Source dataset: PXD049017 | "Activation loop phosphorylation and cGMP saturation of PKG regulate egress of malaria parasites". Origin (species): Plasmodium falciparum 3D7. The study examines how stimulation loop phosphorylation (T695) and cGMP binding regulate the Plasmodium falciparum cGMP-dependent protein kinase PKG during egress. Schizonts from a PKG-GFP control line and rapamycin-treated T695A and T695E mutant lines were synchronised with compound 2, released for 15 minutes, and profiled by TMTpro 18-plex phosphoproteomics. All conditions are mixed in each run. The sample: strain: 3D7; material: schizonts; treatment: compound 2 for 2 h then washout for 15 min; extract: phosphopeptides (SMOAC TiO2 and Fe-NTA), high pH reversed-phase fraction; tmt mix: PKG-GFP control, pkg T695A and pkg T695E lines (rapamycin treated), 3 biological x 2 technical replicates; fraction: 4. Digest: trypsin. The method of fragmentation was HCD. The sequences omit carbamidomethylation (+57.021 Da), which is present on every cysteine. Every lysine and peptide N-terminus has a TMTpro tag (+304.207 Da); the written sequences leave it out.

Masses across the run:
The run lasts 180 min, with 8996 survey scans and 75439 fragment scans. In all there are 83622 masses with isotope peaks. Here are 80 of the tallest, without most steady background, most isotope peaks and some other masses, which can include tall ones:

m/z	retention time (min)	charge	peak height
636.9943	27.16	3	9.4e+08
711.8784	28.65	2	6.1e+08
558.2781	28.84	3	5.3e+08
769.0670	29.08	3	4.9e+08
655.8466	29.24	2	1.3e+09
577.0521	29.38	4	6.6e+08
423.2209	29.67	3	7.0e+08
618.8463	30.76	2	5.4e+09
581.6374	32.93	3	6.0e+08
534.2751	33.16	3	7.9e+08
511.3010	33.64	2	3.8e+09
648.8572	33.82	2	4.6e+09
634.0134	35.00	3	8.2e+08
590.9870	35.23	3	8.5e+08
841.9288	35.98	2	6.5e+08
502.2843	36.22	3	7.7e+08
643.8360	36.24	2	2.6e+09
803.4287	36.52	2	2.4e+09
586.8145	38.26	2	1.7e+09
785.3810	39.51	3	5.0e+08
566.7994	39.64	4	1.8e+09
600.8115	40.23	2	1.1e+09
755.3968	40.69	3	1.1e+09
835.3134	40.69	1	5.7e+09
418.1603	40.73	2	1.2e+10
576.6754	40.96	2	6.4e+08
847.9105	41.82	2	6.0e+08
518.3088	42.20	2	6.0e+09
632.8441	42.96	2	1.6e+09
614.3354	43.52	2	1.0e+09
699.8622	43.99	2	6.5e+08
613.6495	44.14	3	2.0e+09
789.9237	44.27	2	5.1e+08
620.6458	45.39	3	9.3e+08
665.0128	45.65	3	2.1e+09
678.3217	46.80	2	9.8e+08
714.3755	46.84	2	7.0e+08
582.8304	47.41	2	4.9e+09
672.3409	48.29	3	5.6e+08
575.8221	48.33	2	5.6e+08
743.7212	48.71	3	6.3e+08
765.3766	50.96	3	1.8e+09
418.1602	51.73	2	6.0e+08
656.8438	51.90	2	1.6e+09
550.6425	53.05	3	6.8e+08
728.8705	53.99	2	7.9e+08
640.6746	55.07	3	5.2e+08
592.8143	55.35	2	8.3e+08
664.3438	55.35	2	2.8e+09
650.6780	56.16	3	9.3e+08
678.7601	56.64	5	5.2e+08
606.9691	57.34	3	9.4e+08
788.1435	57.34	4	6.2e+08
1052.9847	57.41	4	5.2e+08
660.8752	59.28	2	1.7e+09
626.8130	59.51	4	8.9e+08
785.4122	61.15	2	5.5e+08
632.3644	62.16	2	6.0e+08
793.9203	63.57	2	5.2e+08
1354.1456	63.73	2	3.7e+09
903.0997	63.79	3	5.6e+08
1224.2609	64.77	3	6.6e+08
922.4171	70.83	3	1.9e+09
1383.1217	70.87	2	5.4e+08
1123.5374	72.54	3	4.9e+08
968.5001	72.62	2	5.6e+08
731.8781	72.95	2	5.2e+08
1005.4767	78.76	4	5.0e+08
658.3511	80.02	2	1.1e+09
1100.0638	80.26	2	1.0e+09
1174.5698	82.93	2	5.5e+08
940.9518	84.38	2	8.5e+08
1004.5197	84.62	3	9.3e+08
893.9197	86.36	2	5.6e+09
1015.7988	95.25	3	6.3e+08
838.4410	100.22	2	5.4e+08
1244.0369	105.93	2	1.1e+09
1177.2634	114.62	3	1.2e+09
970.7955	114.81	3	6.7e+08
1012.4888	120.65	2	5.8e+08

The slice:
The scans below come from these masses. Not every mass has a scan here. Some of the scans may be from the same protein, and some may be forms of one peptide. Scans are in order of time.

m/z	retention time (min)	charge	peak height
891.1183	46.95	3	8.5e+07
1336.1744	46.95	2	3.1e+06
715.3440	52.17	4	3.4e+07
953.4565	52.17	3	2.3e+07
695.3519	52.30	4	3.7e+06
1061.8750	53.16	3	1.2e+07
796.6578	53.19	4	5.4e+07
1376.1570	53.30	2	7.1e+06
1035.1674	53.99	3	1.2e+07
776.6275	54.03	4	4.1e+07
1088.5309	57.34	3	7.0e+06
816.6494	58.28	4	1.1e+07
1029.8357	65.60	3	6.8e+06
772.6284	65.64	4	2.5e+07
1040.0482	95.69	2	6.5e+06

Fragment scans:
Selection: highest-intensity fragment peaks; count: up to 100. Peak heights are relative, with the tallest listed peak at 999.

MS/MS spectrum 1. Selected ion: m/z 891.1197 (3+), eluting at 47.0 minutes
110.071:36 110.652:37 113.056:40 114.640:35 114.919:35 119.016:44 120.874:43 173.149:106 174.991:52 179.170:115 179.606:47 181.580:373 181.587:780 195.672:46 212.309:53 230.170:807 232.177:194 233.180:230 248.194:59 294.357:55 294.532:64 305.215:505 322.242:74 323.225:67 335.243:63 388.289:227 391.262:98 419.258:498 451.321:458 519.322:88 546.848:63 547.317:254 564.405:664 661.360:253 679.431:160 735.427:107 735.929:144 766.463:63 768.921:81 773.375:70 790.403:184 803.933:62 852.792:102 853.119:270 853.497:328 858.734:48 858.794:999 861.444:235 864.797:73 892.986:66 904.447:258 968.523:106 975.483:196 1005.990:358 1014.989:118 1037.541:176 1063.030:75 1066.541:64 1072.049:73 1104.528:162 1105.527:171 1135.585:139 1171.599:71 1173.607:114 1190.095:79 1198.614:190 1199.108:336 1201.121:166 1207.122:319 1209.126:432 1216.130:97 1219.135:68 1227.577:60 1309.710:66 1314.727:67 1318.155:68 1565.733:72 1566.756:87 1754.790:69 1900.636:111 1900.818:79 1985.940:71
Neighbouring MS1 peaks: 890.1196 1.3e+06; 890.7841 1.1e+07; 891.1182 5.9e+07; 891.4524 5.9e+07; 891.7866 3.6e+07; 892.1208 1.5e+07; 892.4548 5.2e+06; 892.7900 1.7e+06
Fragment assignments: 305.22: whole tag, 391.26: a1, 419.26: b1, 451.32: y1, 519.32: a2, 547.32: b2, 564.41: y2, 661.36: b3, 679.43: y3, 735.43: y8-H3PO4++, 735.93: y8-H3PO4++ isotope, 766.46: y4, 768.92: b8++, 773.38: b4-NH3, 790.40: b4, 853.50: y5, 904.45: b5, 968.52: y6, 975.48: b6, 1005.99: y12++, 1037.54: y7-H3PO4, 1063.03: y13++, 1104.53: b7, 1105.53: b7 isotope
Putative IDs:
1. NQNENAEKS(ph)DSSDLK, very high, 99%

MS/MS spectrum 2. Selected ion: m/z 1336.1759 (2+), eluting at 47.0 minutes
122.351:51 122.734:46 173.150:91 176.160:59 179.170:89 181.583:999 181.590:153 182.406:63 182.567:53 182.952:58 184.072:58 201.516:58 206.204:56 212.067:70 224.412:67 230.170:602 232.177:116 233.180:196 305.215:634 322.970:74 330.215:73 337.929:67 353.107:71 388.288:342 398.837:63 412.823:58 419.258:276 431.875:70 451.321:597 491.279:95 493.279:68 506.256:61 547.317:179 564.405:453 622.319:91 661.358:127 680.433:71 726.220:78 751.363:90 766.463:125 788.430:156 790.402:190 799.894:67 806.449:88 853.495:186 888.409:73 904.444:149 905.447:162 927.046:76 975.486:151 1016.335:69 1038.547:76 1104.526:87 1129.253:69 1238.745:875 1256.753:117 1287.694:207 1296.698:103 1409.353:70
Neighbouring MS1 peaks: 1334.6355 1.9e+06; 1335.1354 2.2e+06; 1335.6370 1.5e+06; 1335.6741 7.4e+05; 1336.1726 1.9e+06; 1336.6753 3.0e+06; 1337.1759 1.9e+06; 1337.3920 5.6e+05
The same neutral mass as scan 1, at another charge and at about the same time. Recurring here: that scan's b4, b5, b6, b7, y1, y2, y4 and y5.
Fragment assignments: 305.22: whole tag, 419.26: b1, 451.32: y1, 547.32: b2, 564.41: y2, 661.36: b3, 766.46: y4, 790.40: b4, 853.50: y5, 904.44: b5, 905.45: b5 isotope, 975.49: b6, 1104.53: b7
Putative IDs:
1. NQNENAEKS(ph)DSSDLK, very high, 98%

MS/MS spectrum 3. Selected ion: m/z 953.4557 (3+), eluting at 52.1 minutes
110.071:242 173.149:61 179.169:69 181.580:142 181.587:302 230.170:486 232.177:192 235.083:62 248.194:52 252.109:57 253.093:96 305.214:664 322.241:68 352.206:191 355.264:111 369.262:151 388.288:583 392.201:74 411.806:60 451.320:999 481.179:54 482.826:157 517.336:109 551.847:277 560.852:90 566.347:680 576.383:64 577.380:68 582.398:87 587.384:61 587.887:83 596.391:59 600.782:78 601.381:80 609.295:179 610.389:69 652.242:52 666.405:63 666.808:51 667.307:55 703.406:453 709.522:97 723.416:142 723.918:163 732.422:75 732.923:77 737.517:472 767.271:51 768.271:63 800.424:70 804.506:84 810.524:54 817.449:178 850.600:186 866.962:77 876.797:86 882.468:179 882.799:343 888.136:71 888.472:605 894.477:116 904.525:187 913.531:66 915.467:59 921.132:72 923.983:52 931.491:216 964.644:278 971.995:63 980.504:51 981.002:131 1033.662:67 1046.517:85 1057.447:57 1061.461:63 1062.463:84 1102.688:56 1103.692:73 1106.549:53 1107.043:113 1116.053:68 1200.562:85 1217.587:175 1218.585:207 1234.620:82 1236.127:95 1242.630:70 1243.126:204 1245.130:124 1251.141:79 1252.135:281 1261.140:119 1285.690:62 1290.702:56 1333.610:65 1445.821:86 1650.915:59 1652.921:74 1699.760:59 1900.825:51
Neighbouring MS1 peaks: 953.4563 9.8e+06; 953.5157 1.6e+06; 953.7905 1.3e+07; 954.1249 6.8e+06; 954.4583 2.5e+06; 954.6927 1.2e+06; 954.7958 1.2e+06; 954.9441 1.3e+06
Fragment assignments: 110.07: H immonium, 305.21: whole tag, 352.21: y3++, 369.26: b1++, 451.32: y1, 481.18: int(DNNH), 482.83: b3++, 517.34: b4-H3PO4++, 566.35: y2, 600.78: y8-NH3++, 609.30: y8++, 666.81: y9++, 667.31: y9++ isotope, 703.41: y3, 709.52: a1, 737.52: b1, 800.42: y4-NH3, 817.45: y4, 850.60: b2, 931.49: y5, 964.64: b3, 1033.66: b4-H3PO4, 1046.52: y6, 1200.56: y8-NH3, 1217.59: y8, 1218.59: y8 isotope
Putative IDs:
1. KLNS(ph)S(ph)VEDGNDNNHDK, very high, 99%

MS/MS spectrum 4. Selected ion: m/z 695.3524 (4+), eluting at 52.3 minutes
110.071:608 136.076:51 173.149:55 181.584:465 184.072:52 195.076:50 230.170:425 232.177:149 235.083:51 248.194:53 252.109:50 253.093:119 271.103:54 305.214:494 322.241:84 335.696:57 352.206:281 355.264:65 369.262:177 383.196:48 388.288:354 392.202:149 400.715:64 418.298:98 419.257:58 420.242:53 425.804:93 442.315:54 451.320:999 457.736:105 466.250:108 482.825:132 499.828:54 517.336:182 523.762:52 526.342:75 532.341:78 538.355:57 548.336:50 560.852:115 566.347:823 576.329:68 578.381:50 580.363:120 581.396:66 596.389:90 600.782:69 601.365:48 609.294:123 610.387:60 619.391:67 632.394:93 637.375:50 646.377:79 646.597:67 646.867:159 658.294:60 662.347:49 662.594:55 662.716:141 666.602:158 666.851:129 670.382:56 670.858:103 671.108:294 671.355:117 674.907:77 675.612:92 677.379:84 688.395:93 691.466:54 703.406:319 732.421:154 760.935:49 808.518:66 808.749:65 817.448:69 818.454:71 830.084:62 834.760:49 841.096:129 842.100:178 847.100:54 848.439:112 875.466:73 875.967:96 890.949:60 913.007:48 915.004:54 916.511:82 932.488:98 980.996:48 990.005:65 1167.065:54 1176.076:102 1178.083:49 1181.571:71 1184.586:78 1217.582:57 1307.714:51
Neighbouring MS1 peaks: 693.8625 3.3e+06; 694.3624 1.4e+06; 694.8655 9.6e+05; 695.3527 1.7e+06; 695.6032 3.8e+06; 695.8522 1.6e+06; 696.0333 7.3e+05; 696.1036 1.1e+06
Relative to scan 3, the neutral mass is about 79.96 Da lighter. The peaks in common include scan 3's b3++, y1, y2, y3, y3++, y4, y8 and y8++.
Fragment assignments: 110.07: H immonium, 252.11: int(NH), 253.09: int(HD), 305.21: whole tag, 352.21: y3++, 369.26: b1++, 400.72: y4-NH3++, 425.80: b2++, 451.32: y1, 457.74: y5-NH3++, 466.25: y5++, 482.83: b3++, 517.34: b4-H3PO4++, 523.76: y6++, 548.34: y2-H2O, 560.85: b5-H3PO4++, 566.35: y2, 600.78: y8-NH3++, 609.29: y8++, 610.39: b6-H3PO4++, 658.29: y9-NH3++, 670.86: parent-H3PO4++++, 671.11: parent-H3PO4++++ isotope, 671.36: parent-H3PO4++++ 2nd isotope, 674.91: b7-H3PO4++, 703.41: y3, 732.42: b8-H3PO4++, 760.94: b9-H3PO4++, 817.45: y4, 818.45: y4 isotope, 875.47: b11-H3PO4++, 875.97: b11-H3PO4++ isotope, 932.49: b12-H3PO4++, 1217.58: y8
Putative IDs:
1. KLNS(ph)SVEDGNDNNHDK, moderate, 75%
2. KLNSS(ph)VEDGNDNNHDK, very low, 25%

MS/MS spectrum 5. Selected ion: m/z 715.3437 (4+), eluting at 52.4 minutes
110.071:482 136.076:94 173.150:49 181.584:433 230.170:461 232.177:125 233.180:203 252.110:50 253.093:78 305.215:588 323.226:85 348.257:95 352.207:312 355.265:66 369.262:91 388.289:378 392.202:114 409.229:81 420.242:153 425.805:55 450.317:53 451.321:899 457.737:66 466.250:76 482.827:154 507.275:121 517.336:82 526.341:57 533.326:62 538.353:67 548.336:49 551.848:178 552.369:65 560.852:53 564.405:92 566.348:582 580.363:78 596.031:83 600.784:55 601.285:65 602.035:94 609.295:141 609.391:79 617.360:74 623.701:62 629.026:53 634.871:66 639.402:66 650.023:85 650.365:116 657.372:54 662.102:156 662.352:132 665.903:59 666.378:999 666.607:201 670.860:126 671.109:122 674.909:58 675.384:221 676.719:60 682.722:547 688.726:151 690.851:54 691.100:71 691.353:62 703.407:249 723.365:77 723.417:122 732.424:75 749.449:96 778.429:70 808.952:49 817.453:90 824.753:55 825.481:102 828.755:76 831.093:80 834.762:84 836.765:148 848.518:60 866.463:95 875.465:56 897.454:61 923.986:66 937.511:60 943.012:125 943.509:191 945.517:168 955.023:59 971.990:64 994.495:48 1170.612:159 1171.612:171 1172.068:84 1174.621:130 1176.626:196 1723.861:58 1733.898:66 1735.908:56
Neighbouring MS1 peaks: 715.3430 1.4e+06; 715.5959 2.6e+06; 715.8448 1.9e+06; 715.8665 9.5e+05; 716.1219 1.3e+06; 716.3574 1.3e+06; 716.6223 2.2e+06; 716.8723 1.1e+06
Same neutral mass as scan 3, in a different charge state and at about the same time. Recurring here: scan 3's b1++, b3++, y1, y2, y3, y3++, y4 and y8++.
Fragment assignments: 110.07: H immonium, 305.22: whole tag, 352.21: y3++, 369.26: b1++, 409.23: y4++, 425.81: b2++, 451.32: y1, 457.74: y5-NH3++, 466.25: y5++, 482.83: b3++, 517.34: b4-H3PO4++, 548.34: y2-H2O, 566.35: y2, 600.78: y8-NH3++, 601.29: y8-NH3++ isotope, 609.30: y8++, 650.37: b6-H3PO4++, 690.85: parent-H3PO4++++, 691.10: parent-H3PO4++++ isotope, 691.35: parent-H3PO4++++ 2nd isotope, 703.41: y3, 817.45: y4
Putative IDs:
1. KLNS(ph)S(ph)VEDGNDNNHDK, very high, 99%

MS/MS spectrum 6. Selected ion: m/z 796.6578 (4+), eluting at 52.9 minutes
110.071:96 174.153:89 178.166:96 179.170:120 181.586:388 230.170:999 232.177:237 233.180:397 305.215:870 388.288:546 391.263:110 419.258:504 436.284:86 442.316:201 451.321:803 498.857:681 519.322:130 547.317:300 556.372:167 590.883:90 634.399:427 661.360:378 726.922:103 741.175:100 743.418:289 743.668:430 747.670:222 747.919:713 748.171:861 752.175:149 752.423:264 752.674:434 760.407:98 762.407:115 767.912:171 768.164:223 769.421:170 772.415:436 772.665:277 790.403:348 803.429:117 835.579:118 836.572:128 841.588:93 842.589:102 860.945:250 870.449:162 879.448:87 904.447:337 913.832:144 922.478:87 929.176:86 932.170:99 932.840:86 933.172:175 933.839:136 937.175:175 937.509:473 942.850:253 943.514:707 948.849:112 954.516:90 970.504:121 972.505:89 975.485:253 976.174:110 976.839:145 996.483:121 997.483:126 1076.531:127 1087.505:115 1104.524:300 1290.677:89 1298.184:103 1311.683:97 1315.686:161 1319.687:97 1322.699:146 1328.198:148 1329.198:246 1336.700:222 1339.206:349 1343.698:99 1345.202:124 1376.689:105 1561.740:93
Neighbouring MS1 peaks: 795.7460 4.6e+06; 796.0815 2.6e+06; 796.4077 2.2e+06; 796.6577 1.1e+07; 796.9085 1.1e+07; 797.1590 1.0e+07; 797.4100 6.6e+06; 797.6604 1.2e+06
Compared with scan 1, the neutral mass is about 512.26 Da heavier. Recurring here: that scan's b1, b2, b3, b4, b5, b6, b7 and y1.
Fragment assignments: 305.22: whole tag, 391.26: a1, 419.26: b1, 442.32: y2++, 451.32: y1, 498.86: y3++, 519.32: a2, 547.32: b2, 556.37: y4++, 590.88: y5-H3PO4++, 634.40: y6-H3PO4++, 661.36: b3, 760.41: b8-NH3++, 762.41: a4, 790.40: b4, 803.43: b9-H3PO4++, 860.95: b10-H3PO4++, 904.45: b5, 975.49: b6, 1076.53: a7, 1087.51: b7-NH3, 1104.52: b7
Putative IDs:
1. NQNENAEKS(ph)DSS(ph)DLKK, high, 85%
2. NQNENAEKS(ph)DS(ph)SDLKK, very low, 10%

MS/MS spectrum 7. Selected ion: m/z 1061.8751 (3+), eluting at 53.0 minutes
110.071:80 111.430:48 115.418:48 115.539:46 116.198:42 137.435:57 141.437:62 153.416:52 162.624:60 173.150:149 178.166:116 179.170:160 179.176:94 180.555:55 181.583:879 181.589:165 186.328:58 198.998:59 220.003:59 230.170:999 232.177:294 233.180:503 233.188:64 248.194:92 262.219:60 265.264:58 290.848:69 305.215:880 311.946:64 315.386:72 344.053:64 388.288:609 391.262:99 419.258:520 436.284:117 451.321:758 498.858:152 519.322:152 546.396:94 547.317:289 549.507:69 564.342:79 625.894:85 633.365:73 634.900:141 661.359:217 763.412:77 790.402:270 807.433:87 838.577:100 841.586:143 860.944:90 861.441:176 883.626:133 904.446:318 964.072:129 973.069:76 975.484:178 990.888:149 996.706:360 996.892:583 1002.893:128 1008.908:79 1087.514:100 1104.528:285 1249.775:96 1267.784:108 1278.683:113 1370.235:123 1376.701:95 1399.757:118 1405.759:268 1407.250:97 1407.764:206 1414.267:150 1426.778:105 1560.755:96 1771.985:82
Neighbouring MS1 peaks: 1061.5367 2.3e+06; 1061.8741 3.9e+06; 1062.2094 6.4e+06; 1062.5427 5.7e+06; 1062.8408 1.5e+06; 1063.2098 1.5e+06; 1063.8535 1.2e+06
The same neutral mass as scan 6, at another charge and at about the same time. A modification may sit on another residue here, which would move the fragments between the two sites. Recurring here: scan 6's b2, b3, b4, b5, b6, b7, y1 and y3++.
Fragment assignments: 305.22: whole tag, 391.26: a1, 419.26: b1, 451.32: y1, 498.86: y3++, 519.32: a2, 547.32: b2, 633.37: a3, 661.36: b3, 790.40: b4, 860.94: b10-H3PO4++, 861.44: b10-H3PO4++ isotope, 883.63: y2, 904.45: b5, 975.48: b6, 996.71: y3, 1104.53: b7, 1267.78: y6-H3PO4
Putative IDs:
1. NQNENAEKS(ph)DS(ph)SDLKK, low, 60%
2. NQNENAEKS(ph)DSS(ph)DLKK, very low, 35%

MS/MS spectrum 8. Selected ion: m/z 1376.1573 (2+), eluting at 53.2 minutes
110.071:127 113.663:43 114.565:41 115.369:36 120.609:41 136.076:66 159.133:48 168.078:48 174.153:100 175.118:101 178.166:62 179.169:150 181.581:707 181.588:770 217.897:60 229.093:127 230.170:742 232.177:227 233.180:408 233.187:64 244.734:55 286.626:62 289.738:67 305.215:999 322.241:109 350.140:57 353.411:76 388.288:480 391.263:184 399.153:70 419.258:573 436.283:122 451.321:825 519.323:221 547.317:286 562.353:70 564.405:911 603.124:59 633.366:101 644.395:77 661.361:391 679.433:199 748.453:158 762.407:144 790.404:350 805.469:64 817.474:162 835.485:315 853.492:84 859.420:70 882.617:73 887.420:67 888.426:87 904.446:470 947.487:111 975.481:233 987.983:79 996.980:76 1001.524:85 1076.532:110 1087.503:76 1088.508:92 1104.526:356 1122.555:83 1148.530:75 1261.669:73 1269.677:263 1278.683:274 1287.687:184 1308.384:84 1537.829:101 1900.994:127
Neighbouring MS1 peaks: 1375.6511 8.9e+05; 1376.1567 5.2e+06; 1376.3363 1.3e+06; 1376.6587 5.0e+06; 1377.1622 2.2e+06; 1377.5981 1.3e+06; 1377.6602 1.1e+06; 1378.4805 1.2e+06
Against scan 1, the neutral mass is about 79.96 Da heavier. Recurring here: scan 1's b3, b4, b5, b6, b7, y1, y2 and y3.
Fragment assignments: 305.22: whole tag, 391.26: a1, 419.26: b1, 451.32: y1, 519.32: a2, 547.32: b2, 564.41: y2, 633.37: a3, 661.36: b3, 679.43: y3, 748.45: y4-H3PO4, 762.41: a4, 790.40: b4, 835.49: y5-H3PO4, 887.42: b5-NH3, 904.45: b5, 947.49: a6, 975.48: b6, 1076.53: a7, 1087.50: b7-NH3, 1088.51: b7-NH3 isotope, 1104.53: b7
Putative IDs:
1. NQNENAEKS(ph)DSS(ph)DLK, high, 90%
2. NQNENAEKS(ph)DS(ph)SDLK, very low, 5%

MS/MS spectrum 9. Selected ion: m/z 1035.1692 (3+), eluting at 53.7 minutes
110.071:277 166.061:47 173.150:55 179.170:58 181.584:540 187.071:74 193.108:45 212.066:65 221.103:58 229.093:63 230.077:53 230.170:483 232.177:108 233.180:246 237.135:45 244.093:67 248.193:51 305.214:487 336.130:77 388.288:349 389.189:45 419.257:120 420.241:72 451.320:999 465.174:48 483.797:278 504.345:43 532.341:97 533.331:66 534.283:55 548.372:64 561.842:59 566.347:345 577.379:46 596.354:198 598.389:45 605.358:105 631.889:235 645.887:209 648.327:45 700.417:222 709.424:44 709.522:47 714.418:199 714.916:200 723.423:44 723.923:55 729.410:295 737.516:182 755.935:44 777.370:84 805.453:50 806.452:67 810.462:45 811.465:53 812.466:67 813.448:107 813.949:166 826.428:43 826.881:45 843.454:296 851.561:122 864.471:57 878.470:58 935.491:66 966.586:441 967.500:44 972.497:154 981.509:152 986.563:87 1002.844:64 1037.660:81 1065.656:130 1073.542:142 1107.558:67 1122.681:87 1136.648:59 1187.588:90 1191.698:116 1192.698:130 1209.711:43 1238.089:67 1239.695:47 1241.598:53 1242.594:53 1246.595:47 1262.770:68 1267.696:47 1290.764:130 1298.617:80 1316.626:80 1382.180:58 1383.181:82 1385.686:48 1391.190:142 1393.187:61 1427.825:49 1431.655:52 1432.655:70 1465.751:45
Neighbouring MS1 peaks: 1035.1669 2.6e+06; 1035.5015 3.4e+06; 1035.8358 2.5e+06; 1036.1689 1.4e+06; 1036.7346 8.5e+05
Fragment assignments: 110.07: H immonium, 230.08: int(ND), 237.14: int(VH), 244.09: int(EN), 305.21: whole tag, 451.32: y1, 483.80: b3++, 533.33: b4++, 561.84: b5++, 566.35: y2, 596.35: b6-H3PO4++, 645.89: b7-H3PO4++, 709.52: a1, 714.42: b8-H3PO4++, 714.92: b8-H3PO4++ isotope, 729.41: y3, 737.52: b1, 826.43: y4-NH3, 843.45: y4, 851.56: b2, 966.59: b3, 972.50: y5, 1037.66: a4, 1065.66: b4, 1073.54: y6, 1122.68: b5, 1187.59: y7, 1191.70: b6-H3PO4, 1192.70: b6-H3PO4 isotope, 1290.76: b7-H3PO4, 1298.62: y8-H2O, 1316.63: y8, 1427.83: b8-H3PO4, 1431.66: y9, 1432.66: y9 isotope
Putative IDs:
1. KNDVGS(ph)VHM(ox)DENTENYDK, very high, 99%

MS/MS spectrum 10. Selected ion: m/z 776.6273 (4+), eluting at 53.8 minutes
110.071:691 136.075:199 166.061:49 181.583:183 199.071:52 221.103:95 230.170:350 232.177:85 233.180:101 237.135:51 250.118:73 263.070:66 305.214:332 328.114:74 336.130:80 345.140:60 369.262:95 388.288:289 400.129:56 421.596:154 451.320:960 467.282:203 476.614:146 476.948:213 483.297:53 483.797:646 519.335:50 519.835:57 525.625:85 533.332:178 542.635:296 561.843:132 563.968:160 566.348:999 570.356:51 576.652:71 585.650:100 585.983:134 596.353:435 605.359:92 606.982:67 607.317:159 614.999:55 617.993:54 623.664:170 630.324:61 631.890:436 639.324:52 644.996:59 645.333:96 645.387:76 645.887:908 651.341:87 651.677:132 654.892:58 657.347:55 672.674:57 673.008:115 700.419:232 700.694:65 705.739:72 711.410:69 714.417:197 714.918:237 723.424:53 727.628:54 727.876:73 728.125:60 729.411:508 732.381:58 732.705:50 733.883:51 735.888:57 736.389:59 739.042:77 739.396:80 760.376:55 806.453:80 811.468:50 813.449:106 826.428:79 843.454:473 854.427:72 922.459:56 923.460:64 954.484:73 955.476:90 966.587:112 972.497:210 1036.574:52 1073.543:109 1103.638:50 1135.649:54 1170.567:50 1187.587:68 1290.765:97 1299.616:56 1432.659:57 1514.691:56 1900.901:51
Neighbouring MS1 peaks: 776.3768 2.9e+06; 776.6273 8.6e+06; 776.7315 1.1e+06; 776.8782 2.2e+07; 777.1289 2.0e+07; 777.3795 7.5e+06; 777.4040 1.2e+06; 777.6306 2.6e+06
Same neutral mass as scan 9, in a different charge state and at about the same time. Shared peaks include scan 9's b5++, y1, y2, y3, y4, y5, y6 and y7.
Fragment assignments: 110.07: H immonium, 136.08: Y immonium, 237.14: int(VH), 263.07: int(M(ox)D), 305.21: whole tag, 345.14: int(ENT), 369.26: b1++, 400.13: int(HM(ox)D), 451.32: y1, 483.80: b3++, 533.33: b4++, 561.84: b5++, 566.35: y2, 596.35: b6-H3PO4++, 645.89: b7-H3PO4++, 714.42: b8-H3PO4++, 714.92: b8-H3PO4++ isotope, 729.41: y3, 826.43: y4-NH3, 843.45: y4, 954.48: y5-H2O, 955.48: y5-NH3, 966.59: b3, 972.50: y5, 1073.54: y6, 1170.57: y7-NH3, 1187.59: y7, 1290.77: b7-H3PO4, 1514.69: y10-CH4SO
Putative IDs:
1. KNDVGS(ph)VHM(ox)DENTENYDK, very high, 99%

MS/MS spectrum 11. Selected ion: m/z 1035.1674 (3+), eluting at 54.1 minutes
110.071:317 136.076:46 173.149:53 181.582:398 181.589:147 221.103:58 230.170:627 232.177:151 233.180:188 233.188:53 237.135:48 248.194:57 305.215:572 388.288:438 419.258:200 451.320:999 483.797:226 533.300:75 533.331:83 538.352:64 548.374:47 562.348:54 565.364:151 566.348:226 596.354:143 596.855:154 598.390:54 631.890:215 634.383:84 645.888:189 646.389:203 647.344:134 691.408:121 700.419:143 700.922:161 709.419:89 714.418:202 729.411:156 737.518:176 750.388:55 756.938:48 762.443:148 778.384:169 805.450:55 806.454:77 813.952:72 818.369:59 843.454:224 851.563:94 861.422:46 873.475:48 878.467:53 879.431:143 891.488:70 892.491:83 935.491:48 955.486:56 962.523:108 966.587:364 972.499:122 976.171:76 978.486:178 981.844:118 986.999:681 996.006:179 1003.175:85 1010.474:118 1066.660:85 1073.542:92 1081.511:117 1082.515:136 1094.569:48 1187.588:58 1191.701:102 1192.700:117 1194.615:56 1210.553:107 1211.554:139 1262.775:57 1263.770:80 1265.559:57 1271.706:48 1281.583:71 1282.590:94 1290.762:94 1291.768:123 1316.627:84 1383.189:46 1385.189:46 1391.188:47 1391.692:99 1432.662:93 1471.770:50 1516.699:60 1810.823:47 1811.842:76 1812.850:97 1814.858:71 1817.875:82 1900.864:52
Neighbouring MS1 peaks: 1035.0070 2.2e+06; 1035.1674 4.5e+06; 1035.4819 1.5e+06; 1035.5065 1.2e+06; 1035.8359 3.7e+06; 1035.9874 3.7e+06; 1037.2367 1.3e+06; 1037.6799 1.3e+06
Same neutral mass as scan 10, at another charge and at about the same time. The peaks in common include scan 10's b4++, y1, y2, y3, y4, y5, y6 and y7.
Fragment assignments: 110.07: H immonium, 136.08: Y immonium, 305.22: whole tag, 451.32: y1, 483.80: b3++, 533.33: b4++, 566.35: y2, 596.35: b6-H3PO4++, 596.86: b6-H3PO4++ isotope, 645.89: b7-H3PO4++, 646.39: b7-H3PO4++ isotope, 714.42: b8-H3PO4++, 729.41: y3, 737.52: b1, 843.45: y4, 851.56: b2, 966.59: b3, 972.50: y5, 1073.54: y6, 1187.59: y7, 1191.70: b6-H3PO4, 1192.70: b6-H3PO4 isotope, 1290.76: b7-H3PO4, 1291.77: b7-H3PO4 isotope, 1316.63: y8
Putative IDs:
1. KNDVGS(ph)VHM(ox)DENTENYDK, very high, 99%

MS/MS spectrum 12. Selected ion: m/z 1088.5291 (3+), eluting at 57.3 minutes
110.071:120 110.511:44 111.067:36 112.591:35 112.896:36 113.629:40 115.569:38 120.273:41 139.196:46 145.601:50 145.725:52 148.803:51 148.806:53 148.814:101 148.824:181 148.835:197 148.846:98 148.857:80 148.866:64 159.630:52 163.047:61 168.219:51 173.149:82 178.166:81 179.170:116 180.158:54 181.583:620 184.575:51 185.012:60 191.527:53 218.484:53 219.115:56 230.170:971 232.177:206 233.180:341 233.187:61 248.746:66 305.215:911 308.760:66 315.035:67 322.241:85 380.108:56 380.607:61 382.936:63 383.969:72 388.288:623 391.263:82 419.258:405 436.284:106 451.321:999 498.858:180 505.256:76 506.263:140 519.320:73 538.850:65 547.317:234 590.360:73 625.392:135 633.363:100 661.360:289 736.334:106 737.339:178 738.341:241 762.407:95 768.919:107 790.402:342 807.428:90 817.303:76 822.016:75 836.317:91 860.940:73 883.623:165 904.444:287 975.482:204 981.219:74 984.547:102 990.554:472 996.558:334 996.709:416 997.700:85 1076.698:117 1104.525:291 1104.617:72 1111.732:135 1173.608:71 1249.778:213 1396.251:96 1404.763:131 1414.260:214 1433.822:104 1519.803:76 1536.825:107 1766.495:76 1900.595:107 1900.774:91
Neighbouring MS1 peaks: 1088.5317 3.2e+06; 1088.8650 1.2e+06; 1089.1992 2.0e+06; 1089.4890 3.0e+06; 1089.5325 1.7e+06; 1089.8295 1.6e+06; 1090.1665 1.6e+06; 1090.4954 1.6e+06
Compared with scan 6, this peptide measures about 79.96 Da heavier. Shared peaks include that scan's b2, b3, b4, b5, b6, b7, y1 and y3++.
Fragment assignments: 305.22: whole tag, 391.26: a1, 419.26: b1, 451.32: y1, 498.86: y3++, 519.32: a2, 547.32: b2, 633.36: a3, 661.36: b3, 762.41: a4, 768.92: b8++, 790.40: b4, 860.94: b10-H3PO4++, 883.62: y2, 904.44: b5, 975.48: b6, 996.71: y3, 1104.53: b7, 1111.73: y4, 1519.80: b8-NH3, 1536.83: b8
Putative IDs:
1. NQNENAEKS(ph)DS(ph)S(ph)DLKK, high, 95%

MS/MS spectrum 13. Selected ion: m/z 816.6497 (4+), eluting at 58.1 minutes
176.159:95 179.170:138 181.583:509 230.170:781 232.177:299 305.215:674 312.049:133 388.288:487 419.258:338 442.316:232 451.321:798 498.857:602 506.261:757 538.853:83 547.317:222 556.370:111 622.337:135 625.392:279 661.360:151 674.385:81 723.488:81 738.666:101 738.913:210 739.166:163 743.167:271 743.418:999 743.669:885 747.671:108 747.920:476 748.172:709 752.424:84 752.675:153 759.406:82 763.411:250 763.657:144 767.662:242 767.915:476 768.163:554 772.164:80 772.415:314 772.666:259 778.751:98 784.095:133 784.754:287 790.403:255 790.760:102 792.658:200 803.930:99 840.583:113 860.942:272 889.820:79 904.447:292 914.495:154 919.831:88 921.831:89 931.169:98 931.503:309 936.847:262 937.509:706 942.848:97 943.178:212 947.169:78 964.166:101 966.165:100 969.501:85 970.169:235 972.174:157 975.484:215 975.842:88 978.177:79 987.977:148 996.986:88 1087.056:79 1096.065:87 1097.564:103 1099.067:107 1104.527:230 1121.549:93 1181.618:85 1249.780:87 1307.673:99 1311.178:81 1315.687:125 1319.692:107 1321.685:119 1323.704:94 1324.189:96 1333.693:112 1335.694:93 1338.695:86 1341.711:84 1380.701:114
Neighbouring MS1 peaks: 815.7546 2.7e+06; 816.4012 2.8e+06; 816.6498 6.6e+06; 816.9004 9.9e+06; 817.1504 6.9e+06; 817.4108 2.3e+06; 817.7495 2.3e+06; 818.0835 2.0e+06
Same neutral mass as scan 12, at another charge. Recurring here: scan 12's b2, b3, b4, b5, b6, b7, y1 and y3++.
Fragment assignments: 305.22: whole tag, 419.26: b1, 442.32: y2++, 451.32: y1, 498.86: y3++, 547.32: b2, 556.37: y4++, 661.36: b3, 674.39: y6-H3PO4++, 790.40: b4, 860.94: b10-H3PO4++, 904.45: b5, 975.48: b6, 1096.07: y10-H3PO4++, 1104.53: b7
Putative IDs:
1. NQNENAEKS(ph)DS(ph)S(ph)DLKK, high, 95%

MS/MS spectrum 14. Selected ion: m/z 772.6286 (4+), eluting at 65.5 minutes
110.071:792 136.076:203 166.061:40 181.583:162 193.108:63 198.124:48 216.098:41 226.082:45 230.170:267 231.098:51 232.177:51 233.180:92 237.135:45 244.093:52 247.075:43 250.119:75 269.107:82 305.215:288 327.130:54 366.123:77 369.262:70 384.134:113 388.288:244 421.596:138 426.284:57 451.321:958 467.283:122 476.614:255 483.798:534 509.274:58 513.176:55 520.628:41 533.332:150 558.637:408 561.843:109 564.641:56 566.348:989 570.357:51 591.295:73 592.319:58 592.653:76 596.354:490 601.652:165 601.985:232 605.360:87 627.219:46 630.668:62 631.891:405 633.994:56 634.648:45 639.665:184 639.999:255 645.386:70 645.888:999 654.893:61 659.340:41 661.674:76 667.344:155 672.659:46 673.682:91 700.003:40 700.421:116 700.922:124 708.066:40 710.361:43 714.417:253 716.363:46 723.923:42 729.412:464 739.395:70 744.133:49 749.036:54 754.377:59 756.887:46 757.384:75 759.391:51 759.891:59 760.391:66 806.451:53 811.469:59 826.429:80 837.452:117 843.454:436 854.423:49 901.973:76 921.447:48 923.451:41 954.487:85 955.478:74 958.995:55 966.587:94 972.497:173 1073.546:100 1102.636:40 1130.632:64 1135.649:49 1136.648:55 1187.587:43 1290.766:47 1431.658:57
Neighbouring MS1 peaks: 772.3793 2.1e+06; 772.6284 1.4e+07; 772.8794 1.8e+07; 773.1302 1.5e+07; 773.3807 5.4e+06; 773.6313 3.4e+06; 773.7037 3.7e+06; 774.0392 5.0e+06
Against scan 10, this peptide measures about 15.99 Da lighter. Recurring here: scan 10's b5++, y1, y2, y3, y4, y5, y6 and y7.
Fragment assignments: 110.07: H immonium, 136.08: Y immonium, 216.10: int(NT), 226.08: int(EN-H2O), 231.10: int(TE), 237.14: int(VH), 244.09: int(EN), 247.08: int(MD), 269.11: int(HM), 305.22: whole tag, 369.26: b1++, 384.13: int(HMD), 426.28: b2++, 451.32: y1, 483.80: b3++, 509.27: b8+++, 513.18: int(HMDE), 533.33: b4++, 561.84: b5++, 566.35: y2, 591.30: b10+++, 596.35: b6-H3PO4++, 645.89: b7-H3PO4++, 714.42: b8-H3PO4++, 729.41: y3, 826.43: y4-NH3, 837.45: b10-H3PO4++, 843.45: y4, 901.97: b11-H3PO4++, 954.49: y5-H2O, 955.48: y5-NH3, 959.00: b12-H3PO4++, 966.59: b3, 972.50: y5, 1073.55: y6, 1187.59: y7, 1290.77: b7-H3PO4, 1431.66: y9
Putative IDs:
1. KNDVGS(ph)VHMDENTENYDK, very high, 99%

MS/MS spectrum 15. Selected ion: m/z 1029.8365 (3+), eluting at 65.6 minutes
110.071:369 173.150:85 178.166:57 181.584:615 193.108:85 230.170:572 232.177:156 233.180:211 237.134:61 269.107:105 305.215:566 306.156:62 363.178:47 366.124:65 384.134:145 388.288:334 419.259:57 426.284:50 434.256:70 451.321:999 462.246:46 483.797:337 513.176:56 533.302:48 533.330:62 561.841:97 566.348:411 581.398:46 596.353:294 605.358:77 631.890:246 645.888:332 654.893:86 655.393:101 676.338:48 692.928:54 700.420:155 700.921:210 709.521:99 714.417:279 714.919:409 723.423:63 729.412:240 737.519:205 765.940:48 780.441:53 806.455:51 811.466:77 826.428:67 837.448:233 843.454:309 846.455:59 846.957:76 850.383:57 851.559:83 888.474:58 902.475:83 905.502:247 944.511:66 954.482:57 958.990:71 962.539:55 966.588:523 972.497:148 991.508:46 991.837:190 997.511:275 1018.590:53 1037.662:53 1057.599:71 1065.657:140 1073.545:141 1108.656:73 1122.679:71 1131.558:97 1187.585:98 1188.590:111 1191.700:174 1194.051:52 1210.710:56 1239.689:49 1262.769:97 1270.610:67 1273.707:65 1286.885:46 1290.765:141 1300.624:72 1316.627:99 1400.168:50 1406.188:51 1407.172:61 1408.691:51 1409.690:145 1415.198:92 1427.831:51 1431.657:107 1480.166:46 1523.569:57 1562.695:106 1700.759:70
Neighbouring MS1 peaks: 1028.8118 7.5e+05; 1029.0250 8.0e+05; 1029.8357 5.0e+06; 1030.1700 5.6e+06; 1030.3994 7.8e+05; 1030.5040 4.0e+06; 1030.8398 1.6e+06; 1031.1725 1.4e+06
Same neutral mass as scan 14, in a different charge state and at about the same time. Shared peaks include scan 14's y1, y2, y3, y4, y5, y6, y7 and y9.
Fragment assignments: 110.07: H immonium, 237.13: int(VH), 269.11: int(HM), 305.22: whole tag, 384.13: int(HMD), 426.28: b2++, 451.32: y1, 483.80: b3++, 513.18: int(HMDE), 533.33: b4++, 561.84: b5++, 566.35: y2, 596.35: b6-H3PO4++, 645.89: b7-H3PO4++, 709.52: a1, 714.42: b8-H3PO4++, 714.92: b8-H3PO4++ isotope, 729.41: y3, 737.52: b1, 826.43: y4-NH3, 837.45: b10-H3PO4++, 843.45: y4, 850.38: y11++, 851.56: b2, 954.48: y5-H2O, 958.99: b12-H3PO4++, 966.59: b3, 972.50: y5, 1037.66: a4, 1065.66: b4, 1073.55: y6, 1122.68: b5, 1187.59: y7, 1188.59: y7 isotope, 1191.70: b6-H3PO4, 1290.77: b7-H3PO4, 1316.63: y8, 1427.83: b8-H3PO4, 1431.66: y9, 1562.70: y10
Putative IDs:
1. KNDVGS(ph)VHMDENTENYDK, very high, 99%

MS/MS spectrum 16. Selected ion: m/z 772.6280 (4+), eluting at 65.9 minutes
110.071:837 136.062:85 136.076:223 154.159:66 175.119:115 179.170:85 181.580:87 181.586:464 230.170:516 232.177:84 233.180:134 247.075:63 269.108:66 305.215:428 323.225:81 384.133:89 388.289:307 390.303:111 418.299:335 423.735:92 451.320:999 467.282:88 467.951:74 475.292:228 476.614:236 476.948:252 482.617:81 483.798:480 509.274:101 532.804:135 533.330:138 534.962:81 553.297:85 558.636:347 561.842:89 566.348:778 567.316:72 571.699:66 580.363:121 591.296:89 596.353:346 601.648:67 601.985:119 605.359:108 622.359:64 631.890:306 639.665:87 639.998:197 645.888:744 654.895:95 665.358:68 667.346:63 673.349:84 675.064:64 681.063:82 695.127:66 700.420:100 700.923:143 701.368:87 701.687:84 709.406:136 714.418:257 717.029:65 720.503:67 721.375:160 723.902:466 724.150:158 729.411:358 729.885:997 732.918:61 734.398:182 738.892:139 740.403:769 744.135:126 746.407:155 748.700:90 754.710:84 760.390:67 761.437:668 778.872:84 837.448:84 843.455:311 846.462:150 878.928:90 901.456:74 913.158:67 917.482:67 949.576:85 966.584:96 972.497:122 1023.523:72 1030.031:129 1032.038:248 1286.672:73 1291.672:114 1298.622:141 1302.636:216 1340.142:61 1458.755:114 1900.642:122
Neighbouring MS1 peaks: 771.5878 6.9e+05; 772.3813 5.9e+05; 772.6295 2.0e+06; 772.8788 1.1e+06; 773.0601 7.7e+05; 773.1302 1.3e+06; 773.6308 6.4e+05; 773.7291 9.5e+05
The same precursor as scan 14 and at about the same time. The peaks in common include that scan's b5++, b8+++, b10+++, y1, y2, y3, y4 and y5.
Fragment assignments: 110.07: H immonium, 136.08: Y immonium, 305.22: whole tag, 384.13: int(HMD), 451.32: y1, 483.80: b3++, 509.27: b8+++, 533.33: b4++, 561.84: b5++, 566.35: y2, 591.30: b10+++, 596.35: b6-H3PO4++, 645.89: b7-H3PO4++, 714.42: b8-H3PO4++, 729.41: y3, 837.45: b10-H3PO4++, 843.46: y4, 966.58: b3, 972.50: y5, 1298.62: y8-H2O
Putative IDs:
1. KNDVGS(ph)VHMDENTENYDK, very high, 99%

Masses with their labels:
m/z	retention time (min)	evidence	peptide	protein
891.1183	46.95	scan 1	NQNENAEKS(ph)DSSDLK	H/ACA ribonucleoprotein complex subunit 4, putative (Q8ILS0)
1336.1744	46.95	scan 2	NQNENAEKS(ph)DSSDLK	H/ACA ribonucleoprotein complex subunit 4, putative (Q8ILS0)
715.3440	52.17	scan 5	KLNS(ph)S(ph)VEDGNDNNHDK	Chromatin remodeling protein (Q8IIW0)
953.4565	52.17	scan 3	KLNS(ph)S(ph)VEDGNDNNHDK	Chromatin remodeling protein (Q8IIW0)
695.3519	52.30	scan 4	KLNS(ph)SVEDGNDNNHDK (site uncertain)	Chromatin remodeling protein (Q8IIW0)
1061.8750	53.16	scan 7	NQNENAEKS(ph)DS(ph)SDLKK (site uncertain)	H/ACA ribonucleoprotein complex subunit 4, putative (Q8ILS0)
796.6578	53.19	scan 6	NQNENAEKS(ph)DSS(ph)DLKK (site uncertain)	H/ACA ribonucleoprotein complex subunit 4, putative (Q8ILS0)
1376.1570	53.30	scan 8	NQNENAEKS(ph)DSS(ph)DLK (site uncertain)	H/ACA ribonucleoprotein complex subunit 4, putative (Q8ILS0)
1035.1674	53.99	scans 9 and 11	KNDVGS(ph)VHM(ox)DENTENYDK	Chromatin remodeling protein (Q8IIW0)
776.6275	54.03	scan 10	KNDVGS(ph)VHM(ox)DENTENYDK	Chromatin remodeling protein (Q8IIW0)
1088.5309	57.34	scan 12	NQNENAEKS(ph)DS(ph)S(ph)DLKK	H/ACA ribonucleoprotein complex subunit 4, putative (Q8ILS0)
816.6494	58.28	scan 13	NQNENAEKS(ph)DS(ph)S(ph)DLKK	H/ACA ribonucleoprotein complex subunit 4, putative (Q8ILS0)
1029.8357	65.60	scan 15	KNDVGS(ph)VHMDENTENYDK	Chromatin remodeling protein (Q8IIW0)
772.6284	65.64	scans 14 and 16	KNDVGS(ph)VHMDENTENYDK	Chromatin remodeling protein (Q8IIW0)
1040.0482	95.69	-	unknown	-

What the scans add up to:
- Scans 1, 2, 6, 7, 8, 12 and 13: 2 peptides of H/ACA ribonucleoprotein complex subunit 4, putative (PF3D7_1417500, Q8ILS0). These scans cover residues 445-460 of its 466 residues.
- Scans 3, 4, 5, 9, 10, 11, 14, 15 and 16: 2 peptides of Chromatin remodeling protein (PF3D7_1104200, Q8IIW0). These scans cover residues 20-37 and 88-103 of its 1426 residues.